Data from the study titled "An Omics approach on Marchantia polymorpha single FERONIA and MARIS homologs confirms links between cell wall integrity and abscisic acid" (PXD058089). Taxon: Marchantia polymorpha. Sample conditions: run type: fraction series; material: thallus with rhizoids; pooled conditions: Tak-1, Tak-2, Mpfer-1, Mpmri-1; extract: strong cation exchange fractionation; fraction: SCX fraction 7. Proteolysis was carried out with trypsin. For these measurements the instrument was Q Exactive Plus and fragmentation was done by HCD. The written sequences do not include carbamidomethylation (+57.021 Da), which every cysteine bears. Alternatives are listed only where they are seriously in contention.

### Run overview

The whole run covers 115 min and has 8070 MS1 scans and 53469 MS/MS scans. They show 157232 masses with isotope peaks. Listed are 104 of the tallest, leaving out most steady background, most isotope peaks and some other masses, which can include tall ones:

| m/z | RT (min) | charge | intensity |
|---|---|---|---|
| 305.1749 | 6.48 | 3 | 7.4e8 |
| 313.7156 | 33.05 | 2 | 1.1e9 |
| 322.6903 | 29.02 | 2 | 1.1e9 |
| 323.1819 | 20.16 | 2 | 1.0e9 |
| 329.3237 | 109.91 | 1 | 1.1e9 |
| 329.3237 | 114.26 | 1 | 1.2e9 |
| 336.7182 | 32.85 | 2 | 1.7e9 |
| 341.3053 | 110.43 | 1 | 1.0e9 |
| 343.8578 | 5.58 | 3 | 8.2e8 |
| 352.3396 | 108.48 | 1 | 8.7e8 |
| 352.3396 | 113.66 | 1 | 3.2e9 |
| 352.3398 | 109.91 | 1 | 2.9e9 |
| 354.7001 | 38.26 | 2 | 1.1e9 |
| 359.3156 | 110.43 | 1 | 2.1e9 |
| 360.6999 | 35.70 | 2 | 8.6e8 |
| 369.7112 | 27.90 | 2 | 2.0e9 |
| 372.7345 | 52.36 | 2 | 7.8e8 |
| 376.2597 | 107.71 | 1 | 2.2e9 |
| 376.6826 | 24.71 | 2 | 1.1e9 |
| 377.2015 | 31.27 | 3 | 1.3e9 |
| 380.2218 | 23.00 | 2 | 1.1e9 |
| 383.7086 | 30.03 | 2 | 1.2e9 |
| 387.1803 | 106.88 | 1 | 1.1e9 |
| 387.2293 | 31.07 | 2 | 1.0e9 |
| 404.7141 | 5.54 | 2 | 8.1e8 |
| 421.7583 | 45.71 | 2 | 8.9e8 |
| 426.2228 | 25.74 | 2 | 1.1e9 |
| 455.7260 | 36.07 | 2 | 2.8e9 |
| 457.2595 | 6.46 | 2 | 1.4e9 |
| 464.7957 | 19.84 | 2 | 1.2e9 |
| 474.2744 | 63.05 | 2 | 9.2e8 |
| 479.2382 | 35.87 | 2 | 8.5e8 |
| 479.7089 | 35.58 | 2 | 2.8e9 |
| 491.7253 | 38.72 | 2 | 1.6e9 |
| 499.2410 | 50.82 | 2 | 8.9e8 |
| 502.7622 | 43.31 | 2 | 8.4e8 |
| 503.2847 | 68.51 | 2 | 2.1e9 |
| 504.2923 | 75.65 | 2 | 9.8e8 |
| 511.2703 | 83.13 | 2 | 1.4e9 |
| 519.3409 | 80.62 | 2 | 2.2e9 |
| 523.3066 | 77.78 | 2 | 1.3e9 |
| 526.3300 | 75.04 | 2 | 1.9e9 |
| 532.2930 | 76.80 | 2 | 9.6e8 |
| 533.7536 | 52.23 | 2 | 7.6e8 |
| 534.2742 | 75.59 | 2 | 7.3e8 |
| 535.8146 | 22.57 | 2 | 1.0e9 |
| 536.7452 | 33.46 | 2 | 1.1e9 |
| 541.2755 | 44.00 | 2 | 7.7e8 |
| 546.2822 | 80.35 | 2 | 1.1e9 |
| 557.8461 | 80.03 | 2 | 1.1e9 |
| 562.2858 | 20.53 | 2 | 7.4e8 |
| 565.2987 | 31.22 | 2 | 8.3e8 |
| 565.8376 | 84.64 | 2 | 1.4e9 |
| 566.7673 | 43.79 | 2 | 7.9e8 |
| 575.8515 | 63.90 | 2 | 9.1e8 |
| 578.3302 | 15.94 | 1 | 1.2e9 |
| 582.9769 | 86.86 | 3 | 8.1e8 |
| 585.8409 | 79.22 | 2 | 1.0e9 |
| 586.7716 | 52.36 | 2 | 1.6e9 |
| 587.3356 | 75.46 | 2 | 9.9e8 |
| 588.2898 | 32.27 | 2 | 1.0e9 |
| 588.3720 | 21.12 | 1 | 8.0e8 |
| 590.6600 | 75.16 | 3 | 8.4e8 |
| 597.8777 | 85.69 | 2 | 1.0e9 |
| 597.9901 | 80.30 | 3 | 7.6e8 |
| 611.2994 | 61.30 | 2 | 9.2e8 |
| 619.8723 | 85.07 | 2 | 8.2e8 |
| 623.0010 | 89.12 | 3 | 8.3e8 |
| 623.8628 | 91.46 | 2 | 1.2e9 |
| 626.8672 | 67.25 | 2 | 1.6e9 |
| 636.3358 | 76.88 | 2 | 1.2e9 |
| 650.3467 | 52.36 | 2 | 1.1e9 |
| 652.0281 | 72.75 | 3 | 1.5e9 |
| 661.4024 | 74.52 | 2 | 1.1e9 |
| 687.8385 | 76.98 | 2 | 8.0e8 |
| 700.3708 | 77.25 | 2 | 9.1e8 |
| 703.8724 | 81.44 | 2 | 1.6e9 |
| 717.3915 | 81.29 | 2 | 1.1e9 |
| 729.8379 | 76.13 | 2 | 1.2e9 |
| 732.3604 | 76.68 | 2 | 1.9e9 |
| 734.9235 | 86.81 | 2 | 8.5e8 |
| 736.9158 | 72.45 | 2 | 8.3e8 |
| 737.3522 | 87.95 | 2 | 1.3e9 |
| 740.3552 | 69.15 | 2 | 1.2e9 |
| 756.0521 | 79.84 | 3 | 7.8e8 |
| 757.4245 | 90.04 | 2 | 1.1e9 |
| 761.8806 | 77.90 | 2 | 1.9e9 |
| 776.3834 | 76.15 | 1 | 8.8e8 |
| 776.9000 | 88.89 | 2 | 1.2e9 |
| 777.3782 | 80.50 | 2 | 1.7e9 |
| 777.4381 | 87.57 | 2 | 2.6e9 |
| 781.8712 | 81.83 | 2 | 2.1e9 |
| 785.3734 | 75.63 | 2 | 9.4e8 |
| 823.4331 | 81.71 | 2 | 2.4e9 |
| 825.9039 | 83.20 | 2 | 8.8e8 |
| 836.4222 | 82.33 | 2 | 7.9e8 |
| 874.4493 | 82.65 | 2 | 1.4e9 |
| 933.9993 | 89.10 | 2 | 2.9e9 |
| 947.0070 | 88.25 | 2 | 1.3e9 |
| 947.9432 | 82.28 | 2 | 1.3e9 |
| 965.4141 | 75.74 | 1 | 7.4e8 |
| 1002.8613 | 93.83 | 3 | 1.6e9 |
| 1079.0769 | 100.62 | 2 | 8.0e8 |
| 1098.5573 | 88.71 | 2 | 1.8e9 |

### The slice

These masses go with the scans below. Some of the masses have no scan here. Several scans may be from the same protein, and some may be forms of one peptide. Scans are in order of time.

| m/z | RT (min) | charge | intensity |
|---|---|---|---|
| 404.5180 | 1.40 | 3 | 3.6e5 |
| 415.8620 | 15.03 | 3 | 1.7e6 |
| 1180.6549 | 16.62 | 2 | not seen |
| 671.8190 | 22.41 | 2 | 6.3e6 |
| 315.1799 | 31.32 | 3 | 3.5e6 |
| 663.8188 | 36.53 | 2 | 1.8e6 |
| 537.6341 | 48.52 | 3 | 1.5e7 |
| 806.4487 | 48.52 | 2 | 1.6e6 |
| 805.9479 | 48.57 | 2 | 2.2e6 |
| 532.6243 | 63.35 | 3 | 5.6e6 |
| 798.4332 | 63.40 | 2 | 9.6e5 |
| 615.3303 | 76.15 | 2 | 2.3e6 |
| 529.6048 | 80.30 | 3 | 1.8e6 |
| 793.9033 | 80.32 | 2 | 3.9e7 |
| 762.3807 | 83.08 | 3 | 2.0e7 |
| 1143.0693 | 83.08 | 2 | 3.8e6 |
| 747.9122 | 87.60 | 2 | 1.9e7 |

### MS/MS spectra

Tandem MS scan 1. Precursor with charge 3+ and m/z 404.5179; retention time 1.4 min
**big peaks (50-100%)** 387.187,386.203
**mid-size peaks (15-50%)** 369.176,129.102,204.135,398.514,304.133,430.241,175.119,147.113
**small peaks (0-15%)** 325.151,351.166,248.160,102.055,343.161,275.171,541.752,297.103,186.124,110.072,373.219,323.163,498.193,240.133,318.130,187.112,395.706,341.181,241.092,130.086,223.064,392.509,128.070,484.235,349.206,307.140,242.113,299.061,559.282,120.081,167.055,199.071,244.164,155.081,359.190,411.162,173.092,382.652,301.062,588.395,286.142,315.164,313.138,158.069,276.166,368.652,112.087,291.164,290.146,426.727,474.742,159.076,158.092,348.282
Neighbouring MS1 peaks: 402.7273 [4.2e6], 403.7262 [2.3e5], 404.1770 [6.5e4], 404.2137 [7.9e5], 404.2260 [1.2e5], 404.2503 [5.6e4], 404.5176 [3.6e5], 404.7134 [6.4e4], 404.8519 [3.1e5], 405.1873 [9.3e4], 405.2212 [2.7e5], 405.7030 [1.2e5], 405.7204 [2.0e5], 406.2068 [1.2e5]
Fragment ions:
175.119	y(1) +R
276.166	y(2) +T
373.219	y(3) +P
187.112	y(3)++
430.241	y(4) +G
559.282	y(5) +E
426.727	y(7)++ +RH
484.235	y(8)++ +D
323.163	y(8)+++
541.752	y(9)++ +D
158.092	y(1)-NH3
498.193	b(4)-H2O
318.130	b(5)-H2O++
382.652	b(6)-H2O++
411.162	b(7)-H2O++
102.055	a(1)
398.514	parent-H2O+++
110.072	imm. H
112.087	imm. R-NH3
Assignment: EDDRHEGPTR (confident, 99%)

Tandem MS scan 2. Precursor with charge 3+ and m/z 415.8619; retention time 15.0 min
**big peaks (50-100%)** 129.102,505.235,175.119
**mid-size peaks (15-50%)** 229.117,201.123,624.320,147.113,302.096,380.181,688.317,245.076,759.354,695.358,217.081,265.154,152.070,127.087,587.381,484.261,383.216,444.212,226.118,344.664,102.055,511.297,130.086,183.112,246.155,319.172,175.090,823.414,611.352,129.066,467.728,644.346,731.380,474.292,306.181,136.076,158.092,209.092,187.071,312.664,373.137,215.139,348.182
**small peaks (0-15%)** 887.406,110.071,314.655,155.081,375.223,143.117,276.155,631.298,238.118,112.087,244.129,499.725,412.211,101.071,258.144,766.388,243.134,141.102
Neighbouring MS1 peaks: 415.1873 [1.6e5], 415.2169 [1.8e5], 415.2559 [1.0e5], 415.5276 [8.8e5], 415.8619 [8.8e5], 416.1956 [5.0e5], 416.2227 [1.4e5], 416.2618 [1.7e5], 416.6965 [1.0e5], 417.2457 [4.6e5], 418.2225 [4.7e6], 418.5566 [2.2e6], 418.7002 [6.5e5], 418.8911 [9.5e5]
Fragment ions:
175.119	y(1) +R
246.155	y(2) +A
383.216	y(3) +H
484.261	y(4) +T
631.298	y(5) +M[Oxidation]
688.317	y(6) +G
344.664	y(6)++
759.354	y(7) +A
380.181	y(7)++
887.406	y(9) +GA
444.212	y(9)++
229.117	b(2) +ID
158.092	y(1)-NH3
624.320	y(6)-CH4SO
312.664	y(6)-CH4SO++
695.358	y(7)-CH4SO
348.182	y(7)-CH4SO++
766.388	y(8)-CH4SO
823.414	y(9)-CH4SO
412.211	y(9)-CH4SO++
499.725	y(10)-H2O++
201.123	a(2)
302.096	internal DEG
373.137	internal DEGA
102.055	imm. E
110.071	imm. H
112.087	imm. R-NH3
Assignment: IDEGAAGM[Oxidation]THAR picked at isotope +1 (confident, 99%)

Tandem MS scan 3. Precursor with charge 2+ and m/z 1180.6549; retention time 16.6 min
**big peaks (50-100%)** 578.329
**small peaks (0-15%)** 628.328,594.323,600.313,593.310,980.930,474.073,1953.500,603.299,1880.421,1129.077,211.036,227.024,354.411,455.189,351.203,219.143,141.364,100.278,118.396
Fragment ions: no ion series assigned
Assignment: none found

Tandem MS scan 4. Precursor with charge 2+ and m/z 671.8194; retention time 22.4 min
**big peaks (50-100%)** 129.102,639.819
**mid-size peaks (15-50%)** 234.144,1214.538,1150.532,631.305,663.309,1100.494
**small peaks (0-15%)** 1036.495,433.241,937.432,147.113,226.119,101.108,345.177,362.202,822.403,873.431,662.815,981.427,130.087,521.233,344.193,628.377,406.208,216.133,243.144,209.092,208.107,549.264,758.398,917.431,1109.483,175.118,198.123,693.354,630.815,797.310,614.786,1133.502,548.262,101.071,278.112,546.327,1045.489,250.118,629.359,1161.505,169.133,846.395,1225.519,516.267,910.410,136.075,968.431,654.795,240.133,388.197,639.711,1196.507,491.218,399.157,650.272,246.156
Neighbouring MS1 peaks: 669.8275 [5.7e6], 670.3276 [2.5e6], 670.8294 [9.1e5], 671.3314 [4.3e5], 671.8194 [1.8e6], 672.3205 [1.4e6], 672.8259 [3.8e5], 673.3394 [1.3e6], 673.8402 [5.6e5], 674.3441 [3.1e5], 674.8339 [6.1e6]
Fragment ions:
147.113	y(1) +K
234.144	y(2) +S
362.202	y(3) +Q
433.241	y(4) +A
546.327	y(5) +L
693.354	y(6) +M[Oxidation]
822.403	y(7) +E
937.432	y(8) +D
1100.494	y(9) +Y
1214.538	y(10) +N
243.144	b(2) +KN
406.208	b(3) +Y
521.233	b(4) +D
650.272	b(5) +E
797.310	b(6) +M[Oxidation]
399.157	b(6)++
910.410	b(7) +L
981.427	b(8) +A
491.218	b(8)++
1109.483	b(9) +Q
1196.507	b(10) +S
129.102	y(1)-H2O
130.087	y(1)-NH3
216.133	y(2)-H2O
344.193	y(3)-H2O
345.177	y(3)-NH3
629.359	y(6)-CH4SO
758.398	y(7)-CH4SO
873.431	y(8)-CH4SO
1036.495	y(9)-CH4SO
1150.532	y(10)-CH4SO
226.119	b(2)-NH3
388.197	b(3)-H2O
846.395	b(7)-CH4SO
917.431	b(8)-CH4SO
1045.489	b(9)-CH4SO
101.108	a(1)
639.819	parent-CH4SO++
662.815	parent-H2O++
663.309	parent-NH3++
250.118	internal NY-CO
278.112	internal NY
101.071	imm. Q
136.075	imm. Y
Assignment: KNYDEM[Oxidation]LAQSK (confident, 99%)

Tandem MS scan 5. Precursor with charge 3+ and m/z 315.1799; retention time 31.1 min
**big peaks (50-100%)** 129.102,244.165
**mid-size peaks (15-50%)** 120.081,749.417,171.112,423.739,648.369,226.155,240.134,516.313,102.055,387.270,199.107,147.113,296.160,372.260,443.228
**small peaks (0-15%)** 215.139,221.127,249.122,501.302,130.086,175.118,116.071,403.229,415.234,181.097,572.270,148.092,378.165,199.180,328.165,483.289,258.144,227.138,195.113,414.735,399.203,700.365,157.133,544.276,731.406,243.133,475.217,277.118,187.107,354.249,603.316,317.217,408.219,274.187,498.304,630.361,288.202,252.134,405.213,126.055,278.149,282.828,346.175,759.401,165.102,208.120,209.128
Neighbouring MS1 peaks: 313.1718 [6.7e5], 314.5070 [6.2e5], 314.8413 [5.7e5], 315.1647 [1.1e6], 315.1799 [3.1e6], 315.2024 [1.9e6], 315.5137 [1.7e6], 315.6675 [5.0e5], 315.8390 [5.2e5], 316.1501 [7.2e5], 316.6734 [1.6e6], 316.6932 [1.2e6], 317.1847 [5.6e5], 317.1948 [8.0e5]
Fragment ions:
147.113	y(1) +K
244.165	y(2) +P
171.112	y(3)++ +P
249.122	b(2) +TF
346.175	b(3) +P
475.217	b(4) +E
603.316	b(5) +K
700.365	b(6) +P
129.102	y(1)-H2O
130.086	y(1)-NH3
226.155	y(2)-H2O
227.138	y(2)-NH3
328.165	b(3)-H2O
221.127	a(2)
102.055	imm. E
120.081	imm. F
Assignment: TFPEKPPK (confident, 99%)

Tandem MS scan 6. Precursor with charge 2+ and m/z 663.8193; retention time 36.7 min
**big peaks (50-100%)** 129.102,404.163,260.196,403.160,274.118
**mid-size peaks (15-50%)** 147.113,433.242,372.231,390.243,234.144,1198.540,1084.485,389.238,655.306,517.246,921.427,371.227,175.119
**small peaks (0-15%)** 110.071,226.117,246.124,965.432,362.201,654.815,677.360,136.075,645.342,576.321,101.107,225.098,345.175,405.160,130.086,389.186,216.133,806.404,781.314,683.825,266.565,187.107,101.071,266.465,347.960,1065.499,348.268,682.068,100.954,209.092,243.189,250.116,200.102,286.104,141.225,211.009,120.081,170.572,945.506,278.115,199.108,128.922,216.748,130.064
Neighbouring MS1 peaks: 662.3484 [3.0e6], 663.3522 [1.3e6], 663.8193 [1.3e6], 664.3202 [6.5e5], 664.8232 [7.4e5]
Compared with scan 4, this peptide measures about 16.00 Da lighter. Recurring here: that scan's y(1), y(2), y(3) and y(4). Moved by the same mass: scan 4's b(6) to 781.314, b(8) to 965.432, y(6) to 677.360, y(7) to 806.404, y(8) to 921.427.
Fragment ions:
147.113	y(1) +K
234.144	y(2) +S
362.201	y(3) +Q
433.242	y(4) +A
677.360	y(6) +ML
806.404	y(7) +E
921.427	y(8) +D
1084.485	y(9) +Y
1198.540	y(10) +N
781.314	b(6)
965.432	b(8) +LA
129.102	y(1)-H2O
130.086	y(1)-NH3
216.133	y(2)-H2O
345.175	y(3)-NH3
226.117	b(2)-NH3
389.186	b(3)-NH3
101.107	a(1)
654.815	parent-H2O++
655.306	parent-NH3++
101.071	imm. Q
136.075	imm. Y
Assignment: KNYDEMLAQSK (confident, 99%)

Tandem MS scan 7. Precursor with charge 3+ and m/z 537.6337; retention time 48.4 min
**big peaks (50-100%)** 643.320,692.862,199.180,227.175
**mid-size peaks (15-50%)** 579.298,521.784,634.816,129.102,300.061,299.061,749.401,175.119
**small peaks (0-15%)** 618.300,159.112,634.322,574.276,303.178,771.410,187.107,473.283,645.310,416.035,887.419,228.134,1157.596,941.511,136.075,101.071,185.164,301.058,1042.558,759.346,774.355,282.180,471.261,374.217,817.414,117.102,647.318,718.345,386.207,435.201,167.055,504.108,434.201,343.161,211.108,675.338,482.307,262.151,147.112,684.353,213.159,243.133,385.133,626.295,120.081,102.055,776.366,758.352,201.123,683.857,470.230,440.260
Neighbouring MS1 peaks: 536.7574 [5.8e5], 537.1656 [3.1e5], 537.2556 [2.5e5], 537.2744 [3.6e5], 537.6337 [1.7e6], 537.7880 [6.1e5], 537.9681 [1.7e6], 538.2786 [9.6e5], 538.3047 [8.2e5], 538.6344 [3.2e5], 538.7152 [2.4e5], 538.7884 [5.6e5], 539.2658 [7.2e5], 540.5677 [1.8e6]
Fragment ions:
175.119	y(1) +R
303.178	y(2) +Q
643.320	y(5) +PNE
771.410	y(6) +K
386.207	y(6)++
941.511	y(8) +GL
471.261	y(8)++
1042.558	y(9) +T
521.784	y(9)++
1157.596	y(10) +D
579.298	y(10)++
692.862	y(12)++ +VQ
749.401	y(13)++ +L
227.175	b(2) +LL
626.295	y(5)-NH3
634.322	y(11)-H2O++
634.816	y(11)-NH3++
683.857	y(12)-H2O++
684.353	y(12)-NH3++
199.180	a(2)
185.164	internal LV-CO
213.159	internal LV
228.134	internal VQ
343.161	internal VQD
101.071	imm. Q
102.055	imm. E
Assignment: LLVQDTGLKPNEQR (confident, 99%)

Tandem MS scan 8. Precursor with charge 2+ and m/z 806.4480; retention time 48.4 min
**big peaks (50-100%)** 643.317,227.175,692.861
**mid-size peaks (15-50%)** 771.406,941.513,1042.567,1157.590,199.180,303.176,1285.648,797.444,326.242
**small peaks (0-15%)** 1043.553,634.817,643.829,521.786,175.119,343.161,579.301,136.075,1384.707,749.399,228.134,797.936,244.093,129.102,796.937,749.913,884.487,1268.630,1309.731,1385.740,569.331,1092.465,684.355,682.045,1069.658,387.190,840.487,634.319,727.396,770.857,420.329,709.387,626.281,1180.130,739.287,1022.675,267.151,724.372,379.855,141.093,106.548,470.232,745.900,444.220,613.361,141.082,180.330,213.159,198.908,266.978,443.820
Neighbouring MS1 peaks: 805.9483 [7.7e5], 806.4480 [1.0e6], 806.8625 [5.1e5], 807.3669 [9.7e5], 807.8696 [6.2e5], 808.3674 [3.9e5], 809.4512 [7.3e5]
Fragment ions:
175.119	y(1) +R
303.176	y(2) +Q
643.317	y(5) +PNE
771.406	y(6) +K
884.487	y(7) +L
941.513	y(8) +G
1042.567	y(9) +T
521.786	y(9)++
1157.590	y(10) +D
579.301	y(10)++
1285.648	y(11) +Q
1384.707	y(12) +V
692.861	y(12)++
749.399	y(13)++ +L
227.175	b(2) +LL
326.242	b(3) +V
569.331	b(5) +QD
727.396	b(7) +TG
840.487	b(8) +L
626.281	y(5)-NH3
1268.630	y(11)-NH3
634.319	y(11)-H2O++
634.817	y(11)-NH3++
684.355	y(12)-NH3++
709.387	b(7)-H2O
199.180	a(2)
796.937	parent-H2O++
797.444	parent-NH3++
213.159	internal LV
228.134	internal VQ
244.093	internal QD
343.161	internal VQD
Assignment: LLVQDTGLKPNEQR picked at isotope +1 (confident, 99%)

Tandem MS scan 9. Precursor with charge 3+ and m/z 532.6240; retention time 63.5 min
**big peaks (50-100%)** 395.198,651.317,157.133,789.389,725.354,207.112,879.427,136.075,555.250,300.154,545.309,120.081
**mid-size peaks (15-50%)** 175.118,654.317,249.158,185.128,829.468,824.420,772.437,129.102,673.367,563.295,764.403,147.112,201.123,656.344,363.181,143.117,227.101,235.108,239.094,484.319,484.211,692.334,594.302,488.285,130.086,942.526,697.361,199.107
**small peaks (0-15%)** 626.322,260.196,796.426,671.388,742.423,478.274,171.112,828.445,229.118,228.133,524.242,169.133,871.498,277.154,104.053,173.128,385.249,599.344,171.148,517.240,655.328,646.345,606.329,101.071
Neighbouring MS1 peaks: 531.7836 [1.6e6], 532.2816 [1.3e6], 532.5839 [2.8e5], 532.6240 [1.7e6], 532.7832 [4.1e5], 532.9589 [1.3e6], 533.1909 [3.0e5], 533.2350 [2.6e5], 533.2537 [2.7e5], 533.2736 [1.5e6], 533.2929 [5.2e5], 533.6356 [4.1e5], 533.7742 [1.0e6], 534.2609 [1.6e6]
Fragment ions:
147.112	y(1) +K
260.196	y(2) +I
488.285	y(4) +PM
545.309	y(5) +G
673.367	y(6) +Q
772.437	y(7) +V
871.498	y(8) +V
484.211	b(4)
555.250	b(5) +A
654.317	b(6) +V
725.354	b(7) +A
363.181	b(7)++
824.420	b(8) +V
129.102	y(1)-H2O
130.086	y(1)-NH3
656.344	y(6)-NH3
594.302	b(12)-H2O++
626.322	a(6)
697.361	a(7)
796.426	a(8)
101.071	imm. Q
104.053	imm. M
Assignment: RDPDAVAVVQGPMIK (confident, 99%)

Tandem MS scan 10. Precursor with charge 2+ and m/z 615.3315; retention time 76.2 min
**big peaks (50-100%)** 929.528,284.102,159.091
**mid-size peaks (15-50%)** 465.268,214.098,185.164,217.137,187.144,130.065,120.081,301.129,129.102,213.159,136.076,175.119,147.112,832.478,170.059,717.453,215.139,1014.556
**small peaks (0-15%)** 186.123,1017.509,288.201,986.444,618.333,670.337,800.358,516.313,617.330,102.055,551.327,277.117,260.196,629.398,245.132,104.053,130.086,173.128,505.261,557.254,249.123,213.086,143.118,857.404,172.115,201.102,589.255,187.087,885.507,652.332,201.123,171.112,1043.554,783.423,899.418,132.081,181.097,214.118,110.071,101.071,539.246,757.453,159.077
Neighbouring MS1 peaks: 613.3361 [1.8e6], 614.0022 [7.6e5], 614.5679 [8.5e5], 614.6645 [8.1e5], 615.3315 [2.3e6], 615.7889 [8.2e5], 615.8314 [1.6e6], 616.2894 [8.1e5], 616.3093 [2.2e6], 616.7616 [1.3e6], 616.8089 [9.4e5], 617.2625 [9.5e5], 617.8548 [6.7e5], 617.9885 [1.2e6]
Fragment ions:
147.112	y(1) +K
260.196	y(2) +L
717.453	y(7)
832.478	y(8) +D
929.528	y(9) +P
465.268	y(9)++
301.129	b(2) +WN
129.102	y(1)-H2O
130.086	y(1)-NH3
284.102	b(2)-NH3
557.254	internal PDGSSL
159.091	imm. W
Assignment: WNPDGSSLLLK (confident, 99%)
Probable co-eluting peptide: TLEQQLEVLR (2+, m/z 614.85): y(1) 175.119, b(2) 215.139, y(2) 288.201, y(4) 516.313, y(5) 629.398, y(6) 757.453, y(8) 1014.556

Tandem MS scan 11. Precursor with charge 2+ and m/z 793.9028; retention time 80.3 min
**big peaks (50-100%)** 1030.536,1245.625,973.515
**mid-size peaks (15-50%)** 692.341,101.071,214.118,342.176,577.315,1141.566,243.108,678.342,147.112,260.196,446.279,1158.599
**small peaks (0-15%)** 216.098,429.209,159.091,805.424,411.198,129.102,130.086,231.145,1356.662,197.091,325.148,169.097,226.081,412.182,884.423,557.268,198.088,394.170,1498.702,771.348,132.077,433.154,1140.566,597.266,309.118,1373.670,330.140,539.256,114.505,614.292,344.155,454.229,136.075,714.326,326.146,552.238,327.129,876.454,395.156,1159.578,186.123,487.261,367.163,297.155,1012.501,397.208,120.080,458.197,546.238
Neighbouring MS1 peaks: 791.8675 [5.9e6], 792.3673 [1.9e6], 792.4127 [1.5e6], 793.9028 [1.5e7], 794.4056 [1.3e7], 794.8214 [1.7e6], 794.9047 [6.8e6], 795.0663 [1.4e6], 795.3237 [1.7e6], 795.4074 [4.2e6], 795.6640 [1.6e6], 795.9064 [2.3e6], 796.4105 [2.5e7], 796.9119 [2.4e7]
Fragment ions:
147.112	y(1) +K
260.196	y(2) +I
446.279	y(3) +W
577.315	y(4) +M
692.341	y(5) +D
805.424	y(6) +I
876.454	y(7) +A
973.515	y(8) +P
487.261	y(8)++
1030.536	y(9) +G
1158.599	y(10) +Q
1245.625	y(11) +S
214.118	b(2) +VN
342.176	b(3) +Q
429.209	b(4) +S
557.268	b(5) +Q
614.292	b(6) +G
129.102	y(1)-H2O
130.086	y(1)-NH3
1141.566	y(10)-NH3
1356.662	y(12)-NH3
678.342	y(12)-H2O++
197.091	b(2)-NH3
325.148	b(3)-NH3
411.198	b(4)-H2O
412.182	b(4)-NH3
539.256	b(5)-H2O
597.266	b(6)-NH3
186.123	a(2)
169.097	internal PA
198.088	internal QS-H2O
216.098	internal QS
243.108	internal NQ
326.146	internal QSQ-H2O
330.140	internal NQS
344.155	internal QSQ
397.208	internal PAID
433.154	internal DMW
458.197	internal NQSQ
546.238	internal IDMW
714.326	internal PAIDMW
101.071	imm. Q
159.091	imm. W
Assignment: VNQSQGPAIDMWIK (confident, 99%)

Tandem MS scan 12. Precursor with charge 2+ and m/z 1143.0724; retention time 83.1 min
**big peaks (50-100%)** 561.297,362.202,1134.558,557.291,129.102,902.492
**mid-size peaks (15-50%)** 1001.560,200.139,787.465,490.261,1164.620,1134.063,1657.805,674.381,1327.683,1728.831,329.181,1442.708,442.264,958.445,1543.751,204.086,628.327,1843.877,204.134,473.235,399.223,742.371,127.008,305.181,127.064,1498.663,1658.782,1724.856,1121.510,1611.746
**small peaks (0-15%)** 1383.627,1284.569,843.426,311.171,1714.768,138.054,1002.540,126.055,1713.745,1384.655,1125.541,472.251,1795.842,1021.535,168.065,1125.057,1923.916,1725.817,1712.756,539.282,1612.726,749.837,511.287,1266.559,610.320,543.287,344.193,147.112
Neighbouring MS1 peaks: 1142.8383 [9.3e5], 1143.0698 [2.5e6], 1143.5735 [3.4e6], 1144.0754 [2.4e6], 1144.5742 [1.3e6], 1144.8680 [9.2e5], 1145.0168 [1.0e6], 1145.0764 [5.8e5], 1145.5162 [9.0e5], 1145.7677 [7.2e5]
Fragment ions:
147.112	y(1) +K
204.134	y(2) +G
305.181	y(3) +T
362.202	y(4) +G
490.261	y(5) +Q
561.297	y(6) +A
674.381	y(7) +L
787.465	y(8) +L
902.492	y(9) +D
1001.560	y(10) +V
1164.620	y(11) +Y
1327.683	y(12) +Y
1442.708	y(13) +D
1543.751	y(14) +T
1657.805	y(15) +N
1728.831	y(16) +A
1843.877	y(17) +D
200.139	b(2) +AK
329.181	b(3) +E
442.264	b(4) +L
557.291	b(5) +D
628.327	b(6) +A
742.371	b(7) +N
843.426	b(8) +T
958.445	b(9) +D
1121.510	b(10) +Y
1284.569	b(11) +Y
1383.627	b(12) +V
1498.663	b(13) +D
749.837	b(13)++
1611.746	b(14) +L
1923.916	b(17) +LAQ
129.102	y(1)-H2O
344.193	y(4)-H2O
472.251	y(5)-H2O
473.235	y(5)-NH3
543.287	y(6)-H2O
311.171	b(3)-H2O
539.282	b(5)-H2O
610.320	b(6)-H2O
1266.559	b(11)-H2O
1134.063	parent-H2O++
1134.558	parent-NH3++
Assignment: AKELDANTDYYVDLLAQGTGK (confident, 99%)

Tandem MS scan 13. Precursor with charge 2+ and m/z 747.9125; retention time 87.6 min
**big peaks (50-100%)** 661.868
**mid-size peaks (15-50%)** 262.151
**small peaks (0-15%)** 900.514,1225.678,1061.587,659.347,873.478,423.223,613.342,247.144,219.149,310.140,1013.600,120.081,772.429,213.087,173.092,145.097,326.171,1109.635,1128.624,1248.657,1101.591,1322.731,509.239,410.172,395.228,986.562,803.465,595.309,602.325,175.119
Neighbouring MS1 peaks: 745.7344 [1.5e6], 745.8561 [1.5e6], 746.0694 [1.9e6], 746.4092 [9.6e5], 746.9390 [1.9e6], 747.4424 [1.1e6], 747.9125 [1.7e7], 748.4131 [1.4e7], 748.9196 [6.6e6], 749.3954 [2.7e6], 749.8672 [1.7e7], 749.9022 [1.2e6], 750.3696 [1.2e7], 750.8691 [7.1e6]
Fragment ions:
175.119	y(1) +R
262.151	y(2) +S
803.465	y(7)
900.514	y(8) +P
1013.600	y(9) +L
1128.624	y(10) +D
1225.678	y(11) +P
613.342	y(11)++
1322.731	y(12) +P
661.868	y(12)++
173.092	b(2) +TA
595.309	b(6)
145.097	a(2)
213.087	internal PD
310.140	internal PPD
326.171	internal PDL
423.223	internal PPDL
Assignment: TAPPDLPSLLLDSR (confident, 99%)

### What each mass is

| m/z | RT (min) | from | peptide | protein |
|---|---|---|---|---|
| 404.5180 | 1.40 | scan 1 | EDDRHEGPTR | Anaphase-promoting complex subunit 4 WD40 domain-containing protein (A0A176VTW1) |
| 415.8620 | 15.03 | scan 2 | IDEGAAGM[Oxidation]THAR picked at isotope +1 | Anaphase-promoting complex subunit 4 WD40 domain-containing protein (A0A176VTW1) |
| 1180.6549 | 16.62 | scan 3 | no label | - |
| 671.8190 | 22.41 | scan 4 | KNYDEM[Oxidation]LAQSK | ATP-dependent Clp protease proteolytic subunit (A0A176WNJ4) |
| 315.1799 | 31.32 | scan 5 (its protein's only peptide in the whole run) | TFPEKPPK | Amidase domain-containing protein (A0A176VQ25) (rests on one peptide) |
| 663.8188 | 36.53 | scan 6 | KNYDEMLAQSK | ATP-dependent Clp protease proteolytic subunit (A0A176WNJ4) |
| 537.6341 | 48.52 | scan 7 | LLVQDTGLKPNEQR | BAG domain-containing protein (A0A176WDI6) |
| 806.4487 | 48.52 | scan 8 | LLVQDTGLKPNEQR picked at isotope +1 | BAG domain-containing protein (A0A176WDI6) |
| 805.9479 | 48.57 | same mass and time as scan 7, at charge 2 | LLVQDTGLKPNEQR | BAG domain-containing protein (A0A176WDI6) |
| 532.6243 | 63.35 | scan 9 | RDPDAVAVVQGPMIK | BAG domain-containing protein (A0A176WDI6) |
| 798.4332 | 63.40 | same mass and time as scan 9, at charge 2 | RDPDAVAVVQGPMIK | BAG domain-containing protein (A0A176WDI6) |
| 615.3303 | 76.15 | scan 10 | WNPDGSSLLLK | Anaphase-promoting complex subunit 4 WD40 domain-containing protein (A0A176VTW1) |
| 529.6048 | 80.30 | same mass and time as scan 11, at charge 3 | VNQSQGPAIDMWIK | ATP-dependent Clp protease proteolytic subunit (A0A176WNJ4) |
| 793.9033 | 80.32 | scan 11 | VNQSQGPAIDMWIK | ATP-dependent Clp protease proteolytic subunit (A0A176WNJ4) |
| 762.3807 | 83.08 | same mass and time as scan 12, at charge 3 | AKELDANTDYYVDLLAQGTGK | ATP-dependent Clp protease proteolytic subunit (A0A176WNJ4) |
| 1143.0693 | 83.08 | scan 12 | AKELDANTDYYVDLLAQGTGK | ATP-dependent Clp protease proteolytic subunit (A0A176WNJ4) |
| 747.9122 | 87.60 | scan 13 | TAPPDLPSLLLDSR | ATP-dependent Clp protease proteolytic subunit (A0A176WNJ4) |

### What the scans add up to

- Scans 1, 2 and 10: 3 peptides of Anaphase-promoting complex subunit 4 WD40 domain-containing protein (AXG93_3083s1120, A0A176VTW1). These scans cover residues 181-192, 366-375 and 492-502 of its 524 residues.
- Scans 4, 6, 11, 12 and 13: 4 peptides of ATP-dependent Clp protease proteolytic subunit (AXG93_4735s1030, A0A176WNJ4). These scans cover residues 177-190, 298-332 and 372-382 of its 401 residues.
- Scans 7, 8 and 9: 2 peptides of BAG domain-containing protein (AXG93_4295s1410, A0A176WDI6). These scans cover residues 34-48 and 125-138 of its 316 residues.